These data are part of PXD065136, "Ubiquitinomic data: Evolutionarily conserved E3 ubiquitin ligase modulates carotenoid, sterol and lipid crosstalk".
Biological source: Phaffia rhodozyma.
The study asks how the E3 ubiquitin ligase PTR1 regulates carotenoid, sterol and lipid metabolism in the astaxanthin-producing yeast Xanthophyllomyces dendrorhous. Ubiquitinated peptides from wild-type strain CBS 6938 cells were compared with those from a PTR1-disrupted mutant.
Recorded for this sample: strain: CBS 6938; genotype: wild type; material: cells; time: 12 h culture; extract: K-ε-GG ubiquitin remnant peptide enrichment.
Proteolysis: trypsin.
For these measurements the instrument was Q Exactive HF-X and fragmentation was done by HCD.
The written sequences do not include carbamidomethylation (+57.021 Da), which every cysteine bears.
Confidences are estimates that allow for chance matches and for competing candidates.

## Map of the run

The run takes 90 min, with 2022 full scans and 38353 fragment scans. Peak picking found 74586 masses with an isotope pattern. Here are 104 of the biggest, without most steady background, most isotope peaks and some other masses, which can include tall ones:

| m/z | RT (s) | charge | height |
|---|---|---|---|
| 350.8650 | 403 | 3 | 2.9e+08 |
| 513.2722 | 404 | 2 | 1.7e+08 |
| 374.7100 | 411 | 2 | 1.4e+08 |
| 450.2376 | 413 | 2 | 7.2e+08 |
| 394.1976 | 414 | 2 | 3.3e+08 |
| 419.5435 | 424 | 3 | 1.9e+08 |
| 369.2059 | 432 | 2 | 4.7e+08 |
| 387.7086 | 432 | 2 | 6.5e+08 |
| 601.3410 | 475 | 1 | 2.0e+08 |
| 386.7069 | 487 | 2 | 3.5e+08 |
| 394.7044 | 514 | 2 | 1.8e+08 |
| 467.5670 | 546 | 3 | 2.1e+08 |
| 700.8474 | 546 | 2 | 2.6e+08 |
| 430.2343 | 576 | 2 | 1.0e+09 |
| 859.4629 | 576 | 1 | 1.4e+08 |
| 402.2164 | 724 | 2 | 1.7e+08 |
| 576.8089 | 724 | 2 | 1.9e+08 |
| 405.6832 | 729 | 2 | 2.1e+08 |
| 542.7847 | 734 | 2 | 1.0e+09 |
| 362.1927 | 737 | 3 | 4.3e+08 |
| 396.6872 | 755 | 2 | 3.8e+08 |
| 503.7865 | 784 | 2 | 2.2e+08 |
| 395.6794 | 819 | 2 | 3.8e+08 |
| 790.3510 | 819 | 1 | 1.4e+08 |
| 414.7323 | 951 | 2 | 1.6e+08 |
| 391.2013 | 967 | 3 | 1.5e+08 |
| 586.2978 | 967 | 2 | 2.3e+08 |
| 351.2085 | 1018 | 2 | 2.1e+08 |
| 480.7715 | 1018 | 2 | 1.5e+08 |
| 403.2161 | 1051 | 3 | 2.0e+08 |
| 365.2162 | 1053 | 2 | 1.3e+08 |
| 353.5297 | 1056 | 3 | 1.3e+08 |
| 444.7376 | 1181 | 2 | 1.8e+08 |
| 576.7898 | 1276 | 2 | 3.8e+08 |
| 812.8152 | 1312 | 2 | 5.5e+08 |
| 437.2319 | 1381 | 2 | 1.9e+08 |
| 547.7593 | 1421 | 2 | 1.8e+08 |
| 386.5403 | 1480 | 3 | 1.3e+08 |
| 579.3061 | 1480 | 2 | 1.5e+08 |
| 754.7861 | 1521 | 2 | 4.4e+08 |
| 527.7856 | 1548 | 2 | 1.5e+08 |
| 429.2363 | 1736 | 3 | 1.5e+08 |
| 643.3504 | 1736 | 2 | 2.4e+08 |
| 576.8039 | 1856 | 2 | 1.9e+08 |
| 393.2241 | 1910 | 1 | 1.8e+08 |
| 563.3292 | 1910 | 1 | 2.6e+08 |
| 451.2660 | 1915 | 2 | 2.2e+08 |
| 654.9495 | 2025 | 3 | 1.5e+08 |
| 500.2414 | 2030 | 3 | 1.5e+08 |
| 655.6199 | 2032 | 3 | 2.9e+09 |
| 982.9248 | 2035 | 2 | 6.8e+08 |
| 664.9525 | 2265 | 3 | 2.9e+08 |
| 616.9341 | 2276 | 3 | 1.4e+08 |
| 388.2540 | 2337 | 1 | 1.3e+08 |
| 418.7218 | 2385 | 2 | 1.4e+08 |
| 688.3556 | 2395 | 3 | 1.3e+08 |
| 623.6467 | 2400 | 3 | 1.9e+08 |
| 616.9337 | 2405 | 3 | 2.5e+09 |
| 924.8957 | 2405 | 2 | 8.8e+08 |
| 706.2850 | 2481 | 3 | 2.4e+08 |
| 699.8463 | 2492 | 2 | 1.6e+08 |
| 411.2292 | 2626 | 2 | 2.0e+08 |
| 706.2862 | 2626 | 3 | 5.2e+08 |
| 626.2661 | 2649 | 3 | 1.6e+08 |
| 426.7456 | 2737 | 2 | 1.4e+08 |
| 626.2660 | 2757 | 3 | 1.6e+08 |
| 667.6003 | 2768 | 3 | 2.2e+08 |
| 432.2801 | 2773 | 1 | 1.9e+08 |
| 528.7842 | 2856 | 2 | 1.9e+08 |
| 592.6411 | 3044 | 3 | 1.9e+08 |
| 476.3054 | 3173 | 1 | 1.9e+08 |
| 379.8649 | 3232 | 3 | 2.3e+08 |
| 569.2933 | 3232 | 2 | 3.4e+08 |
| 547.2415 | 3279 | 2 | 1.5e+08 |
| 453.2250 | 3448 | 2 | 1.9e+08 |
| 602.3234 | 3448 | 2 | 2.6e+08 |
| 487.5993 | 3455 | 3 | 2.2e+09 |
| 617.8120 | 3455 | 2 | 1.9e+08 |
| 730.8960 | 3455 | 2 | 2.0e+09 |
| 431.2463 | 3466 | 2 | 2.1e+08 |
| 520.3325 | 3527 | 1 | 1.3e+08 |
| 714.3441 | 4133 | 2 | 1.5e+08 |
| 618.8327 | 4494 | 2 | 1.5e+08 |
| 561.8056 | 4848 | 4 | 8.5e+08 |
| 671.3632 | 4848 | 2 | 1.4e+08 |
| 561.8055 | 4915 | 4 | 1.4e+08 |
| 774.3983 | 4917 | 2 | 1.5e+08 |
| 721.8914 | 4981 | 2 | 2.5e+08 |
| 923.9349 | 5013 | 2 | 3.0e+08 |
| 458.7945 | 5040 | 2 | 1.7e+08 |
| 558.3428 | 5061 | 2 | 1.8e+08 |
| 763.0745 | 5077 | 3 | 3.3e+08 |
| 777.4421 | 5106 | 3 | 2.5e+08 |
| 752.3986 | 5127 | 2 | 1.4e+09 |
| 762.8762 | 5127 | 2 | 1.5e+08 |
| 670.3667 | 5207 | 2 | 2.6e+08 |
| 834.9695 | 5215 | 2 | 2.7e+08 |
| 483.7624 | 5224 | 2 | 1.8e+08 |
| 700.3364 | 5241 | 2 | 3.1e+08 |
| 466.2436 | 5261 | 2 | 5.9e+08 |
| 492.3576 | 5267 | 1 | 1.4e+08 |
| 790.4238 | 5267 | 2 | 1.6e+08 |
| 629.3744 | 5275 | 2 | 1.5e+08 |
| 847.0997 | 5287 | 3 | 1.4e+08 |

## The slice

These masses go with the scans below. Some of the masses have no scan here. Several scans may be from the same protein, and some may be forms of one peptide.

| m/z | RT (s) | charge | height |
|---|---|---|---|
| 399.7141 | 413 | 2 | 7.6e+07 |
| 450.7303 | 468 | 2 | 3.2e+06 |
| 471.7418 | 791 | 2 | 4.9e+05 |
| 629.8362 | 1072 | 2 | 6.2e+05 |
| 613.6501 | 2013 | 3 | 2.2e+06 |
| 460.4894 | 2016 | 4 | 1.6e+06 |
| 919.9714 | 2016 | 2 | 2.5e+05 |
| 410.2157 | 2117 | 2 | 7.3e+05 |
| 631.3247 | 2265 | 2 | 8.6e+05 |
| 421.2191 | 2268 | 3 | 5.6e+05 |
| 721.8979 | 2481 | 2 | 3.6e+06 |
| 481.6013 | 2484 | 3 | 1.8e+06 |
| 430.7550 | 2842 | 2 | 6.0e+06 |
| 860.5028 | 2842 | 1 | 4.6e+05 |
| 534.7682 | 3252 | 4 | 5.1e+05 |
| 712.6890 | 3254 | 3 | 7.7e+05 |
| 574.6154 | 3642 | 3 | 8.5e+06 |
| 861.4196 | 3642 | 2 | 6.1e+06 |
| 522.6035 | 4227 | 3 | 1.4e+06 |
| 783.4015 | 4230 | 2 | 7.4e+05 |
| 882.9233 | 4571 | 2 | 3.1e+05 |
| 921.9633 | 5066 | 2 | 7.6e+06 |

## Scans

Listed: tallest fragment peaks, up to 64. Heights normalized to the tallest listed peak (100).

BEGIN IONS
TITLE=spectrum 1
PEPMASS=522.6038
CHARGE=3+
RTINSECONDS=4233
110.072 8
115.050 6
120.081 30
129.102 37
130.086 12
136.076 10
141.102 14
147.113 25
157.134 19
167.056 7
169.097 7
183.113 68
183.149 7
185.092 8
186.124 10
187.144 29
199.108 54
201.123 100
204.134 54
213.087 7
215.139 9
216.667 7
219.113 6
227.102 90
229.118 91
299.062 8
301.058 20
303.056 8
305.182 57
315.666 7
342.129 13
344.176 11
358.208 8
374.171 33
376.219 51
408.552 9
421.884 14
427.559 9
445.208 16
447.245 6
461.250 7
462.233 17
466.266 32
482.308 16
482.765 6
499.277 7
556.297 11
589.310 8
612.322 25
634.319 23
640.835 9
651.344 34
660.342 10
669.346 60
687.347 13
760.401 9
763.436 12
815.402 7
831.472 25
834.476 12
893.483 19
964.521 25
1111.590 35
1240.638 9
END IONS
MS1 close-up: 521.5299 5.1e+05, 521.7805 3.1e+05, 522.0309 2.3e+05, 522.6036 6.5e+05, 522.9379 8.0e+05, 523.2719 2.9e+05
Likeliest peptide: LDPEFAK[GG]QFATGK 0.99
Peak annotations: F immonium = 120.081, y1-H2O = 129.102, y1-NH3 = 130.086, y1 = 147.113, internal DP-CO = 185.092, y2-H2O = 186.124, internal PE-CO = 199.108, a2 = 201.123, y2 = 204.134, internal DP = 213.087, internal FA = 219.113, internal PE = 227.102, b2 = 229.118, y3 = 305.182, internal DPE = 342.129, y4-H2O = 358.208, internal PEF = 374.171, y4 = 376.219, internal PEFA = 445.208, y7^2+ = 447.245, internal FAK[GG] = 461.250, y8^2+ = 482.765, y9^2+ = 556.297, internal FAK[GG]Q = 589.310, y6-NH3 = 634.319, y6 = 651.344, y11-H2O^2+ = 660.342, y11^2+ = 669.346, internal PEFAK[GG] = 687.347, internal PEFAK[GG]Q = 815.402, y7 = 893.483, y8 = 964.521, y9 = 1111.590, y10 = 1240.638

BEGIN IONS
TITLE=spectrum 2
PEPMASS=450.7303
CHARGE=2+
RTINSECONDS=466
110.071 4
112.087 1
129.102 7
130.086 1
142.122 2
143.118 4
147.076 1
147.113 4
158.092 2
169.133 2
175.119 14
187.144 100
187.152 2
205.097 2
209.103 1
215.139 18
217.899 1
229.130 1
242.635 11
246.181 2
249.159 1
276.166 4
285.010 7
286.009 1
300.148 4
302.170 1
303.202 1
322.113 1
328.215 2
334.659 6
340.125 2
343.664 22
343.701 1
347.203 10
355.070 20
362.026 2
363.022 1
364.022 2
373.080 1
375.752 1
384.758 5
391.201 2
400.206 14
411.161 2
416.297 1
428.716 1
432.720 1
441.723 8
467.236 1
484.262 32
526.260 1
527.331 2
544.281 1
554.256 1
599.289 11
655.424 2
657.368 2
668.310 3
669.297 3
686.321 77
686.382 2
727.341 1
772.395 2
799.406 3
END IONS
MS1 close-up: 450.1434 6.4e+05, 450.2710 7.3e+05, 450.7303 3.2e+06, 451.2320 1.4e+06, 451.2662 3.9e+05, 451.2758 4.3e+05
Likeliest peptide: TLSN[Deamidated]HATR 0.99
Peak annotations: H immonium = 110.071, R-NH3 immonium = 112.087, y1-NH3 = 158.092, y1 = 175.119, a2 = 187.144, internal HA = 209.103, b2 = 215.139, y4^2+ = 242.635, y2 = 276.166, y5^2+ = 300.148, b3 = 302.170, internal SN[Deamidated]H-H2O = 322.113, y6-H2O^2+ = 334.659, internal SN[Deamidated]H = 340.125, y6^2+ = 343.664, y3 = 347.203, y7-H2O^2+ = 391.201, y7^2+ = 400.206, internal SN[Deamidated]HA = 411.161, prec-H2O^2+ = 441.723, y4-NH3 = 467.236, y4 = 484.262, a5 = 526.260, b5 = 554.256, y5 = 599.289, y6-H2O = 668.310, y6-NH3 = 669.297, y6 = 686.321, y7 = 799.406

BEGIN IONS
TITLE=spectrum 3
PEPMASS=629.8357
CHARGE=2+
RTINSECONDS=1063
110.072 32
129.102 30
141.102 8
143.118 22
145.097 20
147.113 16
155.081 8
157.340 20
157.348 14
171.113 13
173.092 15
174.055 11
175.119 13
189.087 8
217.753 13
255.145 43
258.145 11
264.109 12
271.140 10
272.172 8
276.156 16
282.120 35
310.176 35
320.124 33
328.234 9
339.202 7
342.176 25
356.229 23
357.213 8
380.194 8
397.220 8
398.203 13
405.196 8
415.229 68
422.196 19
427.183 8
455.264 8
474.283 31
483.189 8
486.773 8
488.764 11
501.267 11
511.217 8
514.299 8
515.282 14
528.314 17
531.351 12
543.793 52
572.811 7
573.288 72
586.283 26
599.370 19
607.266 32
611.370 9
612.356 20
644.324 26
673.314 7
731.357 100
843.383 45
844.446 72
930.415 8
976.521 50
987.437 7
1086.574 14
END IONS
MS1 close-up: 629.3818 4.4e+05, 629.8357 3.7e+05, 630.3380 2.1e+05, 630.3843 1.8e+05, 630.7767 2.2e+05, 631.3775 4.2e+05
Likeliest peptide: TAK[GG]LSAPAEEK 0.99
Peak annotations: y1-H2O = 129.102, a2 = 145.097, y1 = 147.113, b2-H2O = 155.081, b2 = 173.092, y2-H2O = 258.145, y2 = 276.156, b3-H2O = 397.220, b3-NH3 = 398.203, y3 = 405.196, b3 = 415.229, internal PAEE = 427.183, internal AK[GG]LS = 514.299, b4 = 528.314, y9^2+ = 543.793, y5 = 573.288, y6 = 644.324, y7 = 731.357, y8 = 844.446, y9 = 1086.574

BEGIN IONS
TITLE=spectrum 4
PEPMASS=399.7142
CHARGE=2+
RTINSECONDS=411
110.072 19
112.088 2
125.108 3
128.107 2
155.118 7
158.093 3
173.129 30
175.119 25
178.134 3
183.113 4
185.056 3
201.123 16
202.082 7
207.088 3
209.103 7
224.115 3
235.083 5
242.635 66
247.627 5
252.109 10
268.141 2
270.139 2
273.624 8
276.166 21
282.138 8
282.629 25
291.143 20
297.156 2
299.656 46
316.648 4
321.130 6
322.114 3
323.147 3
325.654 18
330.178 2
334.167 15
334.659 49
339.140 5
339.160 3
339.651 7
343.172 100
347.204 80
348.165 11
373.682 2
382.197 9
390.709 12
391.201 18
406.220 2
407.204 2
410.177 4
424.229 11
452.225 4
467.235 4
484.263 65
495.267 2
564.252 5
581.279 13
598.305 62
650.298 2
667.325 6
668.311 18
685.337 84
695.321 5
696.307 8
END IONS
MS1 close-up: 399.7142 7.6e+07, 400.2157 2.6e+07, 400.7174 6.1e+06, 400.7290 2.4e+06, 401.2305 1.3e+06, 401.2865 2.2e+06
Against scan 2, the neutral mass is about 102.03 Da lighter. The peaks in common include that scan's y1, y2, y3, y4 and y4^2+. Moved by the same mass: scan 2's b5 to 452.225 (b4 here).
Likeliest peptide: LSNHATR 0.99
Peak annotations: H immonium = 110.072, R-NH3 immonium = 112.088, y1-NH3 = 158.093, a2 = 173.129, y1 = 175.119, b2-H2O = 183.113, b2 = 201.123, internal SN = 202.082, internal HA = 209.103, internal NH-CO = 224.115, y4^2+ = 242.635, internal NH = 252.109, y2 = 276.166, y5-NH3^2+ = 291.143, b3-H2O = 297.156, y5^2+ = 299.656, internal SNH-H2O = 321.130, internal NHA = 323.147, y3-NH3 = 330.178, y6-H2O^2+ = 334.167, y6-NH3^2+ = 334.659, internal SNH = 339.140, y6^2+ = 343.172, y3 = 347.204, prec-H2O^2+ = 390.709, prec-NH3^2+ = 391.201, internal SNHA = 410.177, a4 = 424.229, b4 = 452.225, y4-NH3 = 467.235, y4 = 484.263, y5-NH3 = 581.279, y5 = 598.305, y6-H2O = 667.325, y6-NH3 = 668.311, y6 = 685.337

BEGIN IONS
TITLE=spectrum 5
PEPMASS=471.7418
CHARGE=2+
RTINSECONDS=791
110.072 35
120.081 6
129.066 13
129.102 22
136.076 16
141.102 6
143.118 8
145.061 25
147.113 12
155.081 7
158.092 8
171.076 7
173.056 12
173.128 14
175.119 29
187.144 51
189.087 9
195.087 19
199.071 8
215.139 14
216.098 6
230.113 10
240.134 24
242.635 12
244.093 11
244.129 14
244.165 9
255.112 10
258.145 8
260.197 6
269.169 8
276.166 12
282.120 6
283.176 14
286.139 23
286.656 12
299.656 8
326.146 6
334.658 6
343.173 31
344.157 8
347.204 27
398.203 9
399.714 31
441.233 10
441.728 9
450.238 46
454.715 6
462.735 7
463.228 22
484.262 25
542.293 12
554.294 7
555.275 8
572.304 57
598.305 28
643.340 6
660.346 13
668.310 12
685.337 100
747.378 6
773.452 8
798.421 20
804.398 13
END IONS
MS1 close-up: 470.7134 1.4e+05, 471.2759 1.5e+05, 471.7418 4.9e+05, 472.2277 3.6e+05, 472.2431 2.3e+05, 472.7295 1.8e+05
Against scan 2, this peptide measures about 42.02 Da heavier. The peaks in common include scan 2's y1, y2, y3, y4 and y4^2+.
Likeliest peptide: [Carbamyl]-TLSNHATR 0.90
Peak annotations: H immonium = 110.072, b1 = 145.061, y1-NH3 = 158.092, y1 = 175.119, b2-H2O = 240.134, y4^2+ = 242.635, b2 = 258.145, y2 = 276.166, y5^2+ = 299.656, y6-NH3^2+ = 334.658, y6^2+ = 343.173, y3 = 347.204, y7^2+ = 399.714, prec-H2O^2+ = 462.735, prec-NH3^2+ = 463.228, y4 = 484.262, y5 = 598.305, y6-NH3 = 668.310, y6 = 685.337, y7 = 798.421

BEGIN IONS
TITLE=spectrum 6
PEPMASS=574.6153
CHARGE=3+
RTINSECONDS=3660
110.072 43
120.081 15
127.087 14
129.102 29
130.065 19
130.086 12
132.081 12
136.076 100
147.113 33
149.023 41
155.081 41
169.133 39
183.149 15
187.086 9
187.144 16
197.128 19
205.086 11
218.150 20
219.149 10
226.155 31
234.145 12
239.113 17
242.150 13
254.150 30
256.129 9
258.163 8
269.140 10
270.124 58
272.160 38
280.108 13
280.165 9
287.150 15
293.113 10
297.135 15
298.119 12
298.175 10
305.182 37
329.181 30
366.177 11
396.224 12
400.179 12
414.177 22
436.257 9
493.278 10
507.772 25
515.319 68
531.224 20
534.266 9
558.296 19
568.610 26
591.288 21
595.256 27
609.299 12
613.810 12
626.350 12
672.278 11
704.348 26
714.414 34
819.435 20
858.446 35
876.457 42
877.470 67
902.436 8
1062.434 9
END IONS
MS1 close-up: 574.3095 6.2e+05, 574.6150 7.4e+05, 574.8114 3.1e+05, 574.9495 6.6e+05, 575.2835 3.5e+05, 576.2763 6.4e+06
Likeliest peptide: QWYETHYAQPLSAK 0.99
Peak annotations: H immonium = 110.072, y1-H2O = 129.102, y1-NH3 = 130.086, Y immonium = 136.076, y1 = 147.113, y2 = 218.150, internal TH = 239.113, internal LSA-H2O = 254.150, y5^2+ = 258.163, internal LSA = 272.160, internal PLS-H2O = 280.165, a2 = 287.150, internal YE = 293.113, b2-H2O = 297.135, b2-NH3 = 298.119, internal PLS = 298.175, y3 = 305.182, b6-H2O^2+ = 414.177, y9^2+ = 507.772, y5 = 515.319, b8-H2O^2+ = 531.224, y10^2+ = 558.296, prec-H2O^3+ = 568.610, b9-H2O^2+ = 595.256, y11-H2O^2+ = 613.810, y6-NH3 = 626.350, y12^2+ = 704.348, y7 = 714.414, y8 = 877.470, b8-NH3 = 1062.434

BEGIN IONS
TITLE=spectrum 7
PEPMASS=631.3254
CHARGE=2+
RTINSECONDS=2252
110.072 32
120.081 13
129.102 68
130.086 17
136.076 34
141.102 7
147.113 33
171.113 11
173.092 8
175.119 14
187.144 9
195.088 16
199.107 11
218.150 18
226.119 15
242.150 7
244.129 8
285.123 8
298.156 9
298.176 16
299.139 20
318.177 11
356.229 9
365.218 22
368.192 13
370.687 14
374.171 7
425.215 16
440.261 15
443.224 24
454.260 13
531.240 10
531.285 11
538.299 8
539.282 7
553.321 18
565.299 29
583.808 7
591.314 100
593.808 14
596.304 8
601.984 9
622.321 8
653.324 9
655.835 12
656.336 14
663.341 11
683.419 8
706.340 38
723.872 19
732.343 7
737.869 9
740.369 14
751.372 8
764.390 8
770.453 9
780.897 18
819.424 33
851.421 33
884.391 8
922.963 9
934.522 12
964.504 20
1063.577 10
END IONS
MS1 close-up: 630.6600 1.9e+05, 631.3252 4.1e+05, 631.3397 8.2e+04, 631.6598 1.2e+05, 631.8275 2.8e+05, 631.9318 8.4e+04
Likeliest peptide: EAK[GG]LDPEFAK 0.99
Peak annotations: F immonium = 120.081, y1-H2O = 129.102, y1-NH3 = 130.086, y1 = 147.113, a2 = 173.092, y2 = 218.150, y3 = 365.218, internal PEF = 374.171, b3-H2O = 425.215, b3 = 443.224, y8^2+ = 531.285, b4-H2O = 538.299, b4-NH3 = 539.282, y5 = 591.314, prec-H2O^2+ = 622.321, b5-H2O = 653.324, y6 = 706.340, y7 = 819.424

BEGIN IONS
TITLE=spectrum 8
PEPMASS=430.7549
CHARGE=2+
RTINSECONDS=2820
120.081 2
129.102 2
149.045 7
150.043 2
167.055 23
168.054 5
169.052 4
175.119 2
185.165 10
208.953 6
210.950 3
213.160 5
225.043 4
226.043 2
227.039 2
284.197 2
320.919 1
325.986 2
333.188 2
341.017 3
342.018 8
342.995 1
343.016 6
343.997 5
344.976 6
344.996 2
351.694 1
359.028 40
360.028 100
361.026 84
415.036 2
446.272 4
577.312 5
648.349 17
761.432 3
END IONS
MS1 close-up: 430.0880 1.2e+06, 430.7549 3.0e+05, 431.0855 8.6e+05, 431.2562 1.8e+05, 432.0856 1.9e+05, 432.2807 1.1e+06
Likeliest peptide: VLAMIASR 0.90
Peak annotations: y1 = 175.119, a2 = 185.165, b2 = 213.160, b3 = 284.197, y3 = 333.188, y4 = 446.272, y5 = 577.312, y6 = 648.349, y7 = 761.432

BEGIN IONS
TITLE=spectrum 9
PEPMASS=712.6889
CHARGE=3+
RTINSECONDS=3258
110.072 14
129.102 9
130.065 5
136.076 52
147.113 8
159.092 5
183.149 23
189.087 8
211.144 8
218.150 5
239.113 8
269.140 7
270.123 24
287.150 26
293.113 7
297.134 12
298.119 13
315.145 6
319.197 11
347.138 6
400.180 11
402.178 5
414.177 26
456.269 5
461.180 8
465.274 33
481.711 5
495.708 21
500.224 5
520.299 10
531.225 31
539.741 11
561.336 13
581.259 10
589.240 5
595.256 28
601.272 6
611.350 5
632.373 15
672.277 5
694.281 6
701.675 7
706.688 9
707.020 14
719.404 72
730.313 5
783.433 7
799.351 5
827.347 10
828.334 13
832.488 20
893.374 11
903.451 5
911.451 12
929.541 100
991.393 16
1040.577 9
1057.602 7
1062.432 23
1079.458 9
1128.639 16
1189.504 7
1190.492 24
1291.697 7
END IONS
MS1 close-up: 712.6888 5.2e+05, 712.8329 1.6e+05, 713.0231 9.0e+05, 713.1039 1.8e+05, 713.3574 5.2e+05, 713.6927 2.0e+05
Relative to scan 6, this peptide measures about 414.22 Da heavier. The peaks in common include that scan's y1 and y2. Shifted by that mass, divided by the ion's charge: scan 6's y3 to 719.404 (y6 here), y5 to 929.541 (y8 here), y5^2+ to 465.274 (y8^2+ here), y7 to 1128.639 (y10 here), y8 to 1291.697 (y11 here).
Likeliest peptide: QWYETHYAQPLSAK[GG]TAK 0.99
Peak annotations: H immonium = 110.072, y1-H2O = 129.102, Y immonium = 136.076, y1 = 147.113, W immonium = 159.092, internal PL-CO = 183.149, internal PL = 211.144, y2 = 218.150, internal TH = 239.113, a2 = 287.150, internal YE = 293.113, b2-H2O = 297.134, b2-NH3 = 298.119, b2 = 315.145, y3 = 319.197, internal THY = 402.178, b6-H2O^2+ = 414.177, y8-H2O^2+ = 456.269, b3-NH3 = 461.180, y8^2+ = 465.274, b7-H2O^2+ = 495.708, internal HYAQ = 500.224, y9-H2O^2+ = 520.299, b8-H2O^2+ = 531.225, y4 = 561.336, b4-H2O = 589.240, b9-H2O^2+ = 595.256, internal PLSAK[GG] = 611.350, y5 = 632.373, prec-H2O^3+ = 706.688, prec-H2O^3+ iso1 = 707.020, y6 = 719.404, b6-H2O = 827.347, b6-NH3 = 828.334, y7 = 832.488, y15^2+ = 911.451, y8 = 929.541, b7-NH3 = 991.393, y9-NH3 = 1040.577, y9 = 1057.602, b8-NH3 = 1062.432, b8 = 1079.458, y10 = 1128.639, b9-H2O = 1189.504, b9-NH3 = 1190.492, y11 = 1291.697

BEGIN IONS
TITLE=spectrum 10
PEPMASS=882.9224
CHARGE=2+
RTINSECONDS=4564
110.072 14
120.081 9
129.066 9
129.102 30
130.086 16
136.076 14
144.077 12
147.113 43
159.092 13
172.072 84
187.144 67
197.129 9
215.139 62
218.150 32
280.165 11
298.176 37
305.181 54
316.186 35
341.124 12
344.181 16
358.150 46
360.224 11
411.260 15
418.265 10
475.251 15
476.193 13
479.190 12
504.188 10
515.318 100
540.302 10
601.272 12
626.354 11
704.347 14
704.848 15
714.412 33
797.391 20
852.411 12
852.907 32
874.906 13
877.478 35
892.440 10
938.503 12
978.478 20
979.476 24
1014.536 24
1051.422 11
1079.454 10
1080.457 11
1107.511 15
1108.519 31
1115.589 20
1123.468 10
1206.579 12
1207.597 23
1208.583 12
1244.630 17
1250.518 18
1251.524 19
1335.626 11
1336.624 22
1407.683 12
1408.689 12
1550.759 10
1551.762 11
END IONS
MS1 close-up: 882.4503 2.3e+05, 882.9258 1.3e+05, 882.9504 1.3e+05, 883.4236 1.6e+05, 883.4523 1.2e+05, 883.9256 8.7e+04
Compared with scan 6, the neutral mass is about 43.01 Da heavier. The peaks in common include that scan's y1, y2, y3, y5, y7, y8 and y12^2+.
Likeliest peptide: [Carbamyl]-QWYETHYAQPLSAK 0.90
Peak annotations: H immonium = 110.072, y1-H2O = 129.102, y1-NH3 = 130.086, Y immonium = 136.076, a1 = 144.077, y1 = 147.113, W immonium = 159.092, b1 = 172.072, y2 = 218.150, internal PLS-H2O = 280.165, internal PLS = 298.176, y3 = 305.181, b2-NH3 = 341.124, b2 = 358.150, y4 = 418.265, internal WYE = 479.190, b3-NH3 = 504.188, y5 = 515.318, y6-NH3 = 626.354, y12^2+ = 704.347, y12^2+ iso1 = 704.848, y7 = 714.412, y13^2+ = 797.391, y8 = 877.478, y9 = 1014.536, b7 = 1051.422, y10 = 1115.589, y11 = 1244.630, b9 = 1250.518, b9 iso1 = 1251.524, y12 = 1407.683, y12 iso1 = 1408.689

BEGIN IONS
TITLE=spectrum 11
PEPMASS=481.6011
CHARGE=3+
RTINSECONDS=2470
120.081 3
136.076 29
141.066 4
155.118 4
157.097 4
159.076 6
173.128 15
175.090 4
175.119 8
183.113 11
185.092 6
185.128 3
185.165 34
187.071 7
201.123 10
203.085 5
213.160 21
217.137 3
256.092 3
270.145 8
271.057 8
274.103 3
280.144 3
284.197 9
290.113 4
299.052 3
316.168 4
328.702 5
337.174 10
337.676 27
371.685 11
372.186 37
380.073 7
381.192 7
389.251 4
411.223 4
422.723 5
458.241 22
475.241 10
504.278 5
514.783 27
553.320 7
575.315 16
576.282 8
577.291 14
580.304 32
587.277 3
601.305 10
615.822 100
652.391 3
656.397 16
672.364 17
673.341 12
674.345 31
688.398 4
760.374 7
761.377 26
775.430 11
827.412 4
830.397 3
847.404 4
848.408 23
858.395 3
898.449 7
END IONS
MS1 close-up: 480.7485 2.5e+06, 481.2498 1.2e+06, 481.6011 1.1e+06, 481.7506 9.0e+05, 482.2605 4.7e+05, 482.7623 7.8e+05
Compared with scan 8, this peptide measures about 582.29 Da heavier. Recurring here: scan 8's b2, b3 and y1.
Likeliest peptide: VLAMIASRPGQSGR 0.99
Peak annotations: y1 = 175.119, a2 = 185.165, b2 = 213.160, b3 = 284.197, internal LAM = 316.168, y8^2+ = 422.723, y9^2+ = 458.241, y10^2+ = 514.783, y11^2+ = 580.304, y6 = 601.305, y12^2+ = 615.822, y13^2+ = 672.364, y8-NH3 = 827.412, y9-NH3 = 898.449
Apparently also in the isolation window: LSSPTGGWR [z=2] - b2 = 201.123, y4 = 475.241, y6 = 673.341, y7 = 760.374, y8 = 847.404

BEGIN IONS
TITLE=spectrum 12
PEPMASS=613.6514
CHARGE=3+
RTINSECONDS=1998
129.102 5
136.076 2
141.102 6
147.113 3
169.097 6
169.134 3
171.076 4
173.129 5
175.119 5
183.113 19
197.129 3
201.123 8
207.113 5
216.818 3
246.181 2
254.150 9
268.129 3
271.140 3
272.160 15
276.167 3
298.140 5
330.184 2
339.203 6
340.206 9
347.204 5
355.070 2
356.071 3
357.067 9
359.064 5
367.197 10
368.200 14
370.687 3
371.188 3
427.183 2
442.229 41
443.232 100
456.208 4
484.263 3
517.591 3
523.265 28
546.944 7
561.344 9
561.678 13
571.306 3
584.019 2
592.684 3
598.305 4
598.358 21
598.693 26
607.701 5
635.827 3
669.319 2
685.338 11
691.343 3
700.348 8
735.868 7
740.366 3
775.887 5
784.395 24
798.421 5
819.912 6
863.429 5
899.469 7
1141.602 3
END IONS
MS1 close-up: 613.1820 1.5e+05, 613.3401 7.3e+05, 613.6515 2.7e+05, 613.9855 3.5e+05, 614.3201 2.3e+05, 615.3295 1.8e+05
Compared with scan 4, the neutral mass is about 1040.52 Da heavier. Shared peaks include scan 4's b2, y1, y2, y3, y4, y5 and y6. Shifted by that mass, divided by the ion's charge: that scan's y5^2+ to 819.912 (y14^2+ here), y6^2+ to 863.429 (y15^2+ here).
Likeliest peptide: LSAPAEEK[GG]TLSNHATR 0.99
Peak annotations: a2 = 173.129, y1 = 175.119, b2-H2O = 183.113, b2 = 201.123, b3-H2O = 254.150, b3 = 272.160, y2 = 276.167, internal PAE = 298.140, y3 = 347.204, internal PAEE = 427.183, y4 = 484.263, y13^3+ = 523.265, y14^3+ = 546.944, y9^2+ = 571.306, y5 = 598.305, y10^2+ = 635.827, internal PAEEK[GG] = 669.319, y6 = 685.338, y11-H2O^2+ = 691.343, y11^2+ = 700.348, y12^2+ = 735.868, y13-NH3^2+ = 775.887, y13^2+ = 784.395, y7 = 798.421, y14^2+ = 819.912, y15^2+ = 863.429, y8 = 899.469, y9 = 1141.602

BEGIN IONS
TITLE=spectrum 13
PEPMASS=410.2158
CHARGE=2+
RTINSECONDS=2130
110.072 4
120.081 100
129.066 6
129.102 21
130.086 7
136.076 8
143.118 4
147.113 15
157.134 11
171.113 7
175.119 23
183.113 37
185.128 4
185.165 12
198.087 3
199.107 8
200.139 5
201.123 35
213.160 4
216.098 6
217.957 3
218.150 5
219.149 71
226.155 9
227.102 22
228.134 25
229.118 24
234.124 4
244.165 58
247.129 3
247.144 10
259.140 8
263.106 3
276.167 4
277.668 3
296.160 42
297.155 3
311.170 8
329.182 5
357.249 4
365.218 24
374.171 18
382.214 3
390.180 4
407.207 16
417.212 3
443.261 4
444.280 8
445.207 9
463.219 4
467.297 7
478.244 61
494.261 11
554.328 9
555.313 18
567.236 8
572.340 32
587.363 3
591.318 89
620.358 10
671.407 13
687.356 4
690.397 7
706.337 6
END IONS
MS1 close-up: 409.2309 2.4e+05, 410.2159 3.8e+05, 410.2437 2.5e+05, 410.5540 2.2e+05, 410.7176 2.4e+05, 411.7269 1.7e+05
Against scan 7, the neutral mass is about 442.22 Da lighter. The peaks in common include that scan's y1, y2, y3, y5 and y6.
Likeliest peptide: LDPEFAK 0.98
Peak annotations: F immonium = 120.081, y1-H2O = 129.102, y1-NH3 = 130.086, y1 = 147.113, y2-H2O = 200.139, a2 = 201.123, y2 = 218.150, b2 = 229.118, y5^2+ = 296.160, y3 = 365.218, internal PEF = 374.171, internal PEFA = 445.207, y4 = 494.261, y5 = 591.318, y6 = 706.337

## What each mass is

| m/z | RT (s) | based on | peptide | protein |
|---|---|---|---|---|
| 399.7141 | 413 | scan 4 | LSNHATR | 40S ribosomal protein S8 (A0A0F7SIM7) |
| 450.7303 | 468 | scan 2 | TLSN[Deamidated]HATR | 40S ribosomal protein S8 (A0A0F7SIM7) |
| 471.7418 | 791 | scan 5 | [Carbamyl]-TLSNHATR | 40S ribosomal protein S8 (A0A0F7SIM7) |
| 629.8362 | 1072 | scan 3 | TAK[GG]LSAPAEEK | 40S ribosomal protein S8 (A0A0F7SIM7) |
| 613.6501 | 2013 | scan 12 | LSAPAEEK[GG]TLSNHATR | 40S ribosomal protein S8 (A0A0F7SIM7) |
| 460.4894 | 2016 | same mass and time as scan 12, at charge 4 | LSAPAEEK[GG]TLSNHATR | 40S ribosomal protein S8 (A0A0F7SIM7) |
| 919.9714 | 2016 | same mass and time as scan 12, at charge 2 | LSAPAEEK[GG]TLSNHATR | 40S ribosomal protein S8 (A0A0F7SIM7) |
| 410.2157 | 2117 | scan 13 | LDPEFAK | 40S ribosomal protein S8 (A0A0F7SIM7) |
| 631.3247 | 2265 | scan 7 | EAK[GG]LDPEFAK | 40S ribosomal protein S8 (A0A0F7SIM7) |
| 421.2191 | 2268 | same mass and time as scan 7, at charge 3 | EAK[GG]LDPEFAK | 40S ribosomal protein S8 (A0A0F7SIM7) |
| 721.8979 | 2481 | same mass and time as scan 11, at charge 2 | VLAMIASRPGQSGR | 40S ribosomal protein S8 (A0A0F7SIM7) |
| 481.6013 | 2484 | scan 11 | VLAMIASRPGQSGR | 40S ribosomal protein S8 (A0A0F7SIM7) |
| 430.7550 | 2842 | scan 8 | VLAMIASR | 40S ribosomal protein S8 (A0A0F7SIM7) |
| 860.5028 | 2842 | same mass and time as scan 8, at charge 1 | VLAMIASR | 40S ribosomal protein S8 (A0A0F7SIM7) |
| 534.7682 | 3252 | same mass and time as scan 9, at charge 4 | QWYETHYAQPLSAK[GG]TAK | 40S ribosomal protein S8 (A0A0F7SIM7) |
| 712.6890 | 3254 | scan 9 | QWYETHYAQPLSAK[GG]TAK | 40S ribosomal protein S8 (A0A0F7SIM7) |
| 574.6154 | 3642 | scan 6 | QWYETHYAQPLSAK | 40S ribosomal protein S8 (A0A0F7SIM7) |
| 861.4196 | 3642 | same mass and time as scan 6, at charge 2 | QWYETHYAQPLSAK | 40S ribosomal protein S8 (A0A0F7SIM7) |
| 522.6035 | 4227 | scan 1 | LDPEFAK[GG]QFATGK | 40S ribosomal protein S8 (A0A0F7SIM7) |
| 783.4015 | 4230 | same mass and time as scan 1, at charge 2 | LDPEFAK[GG]QFATGK | 40S ribosomal protein S8 (A0A0F7SIM7) |
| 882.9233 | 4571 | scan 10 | [Carbamyl]-QWYETHYAQPLSAK | 40S ribosomal protein S8 (A0A0F7SIM7) |
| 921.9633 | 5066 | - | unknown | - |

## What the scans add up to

- Scans 1, 2, 3, 4, 5, 6, 7, 8, 9, 10, 11, 12 and 13: 11 peptides of 40S ribosomal protein S8 (A0A0F7SIM7, Phaffia rhodozyma). These scans cover residues 111-143 and 151-180 of its 209 residues.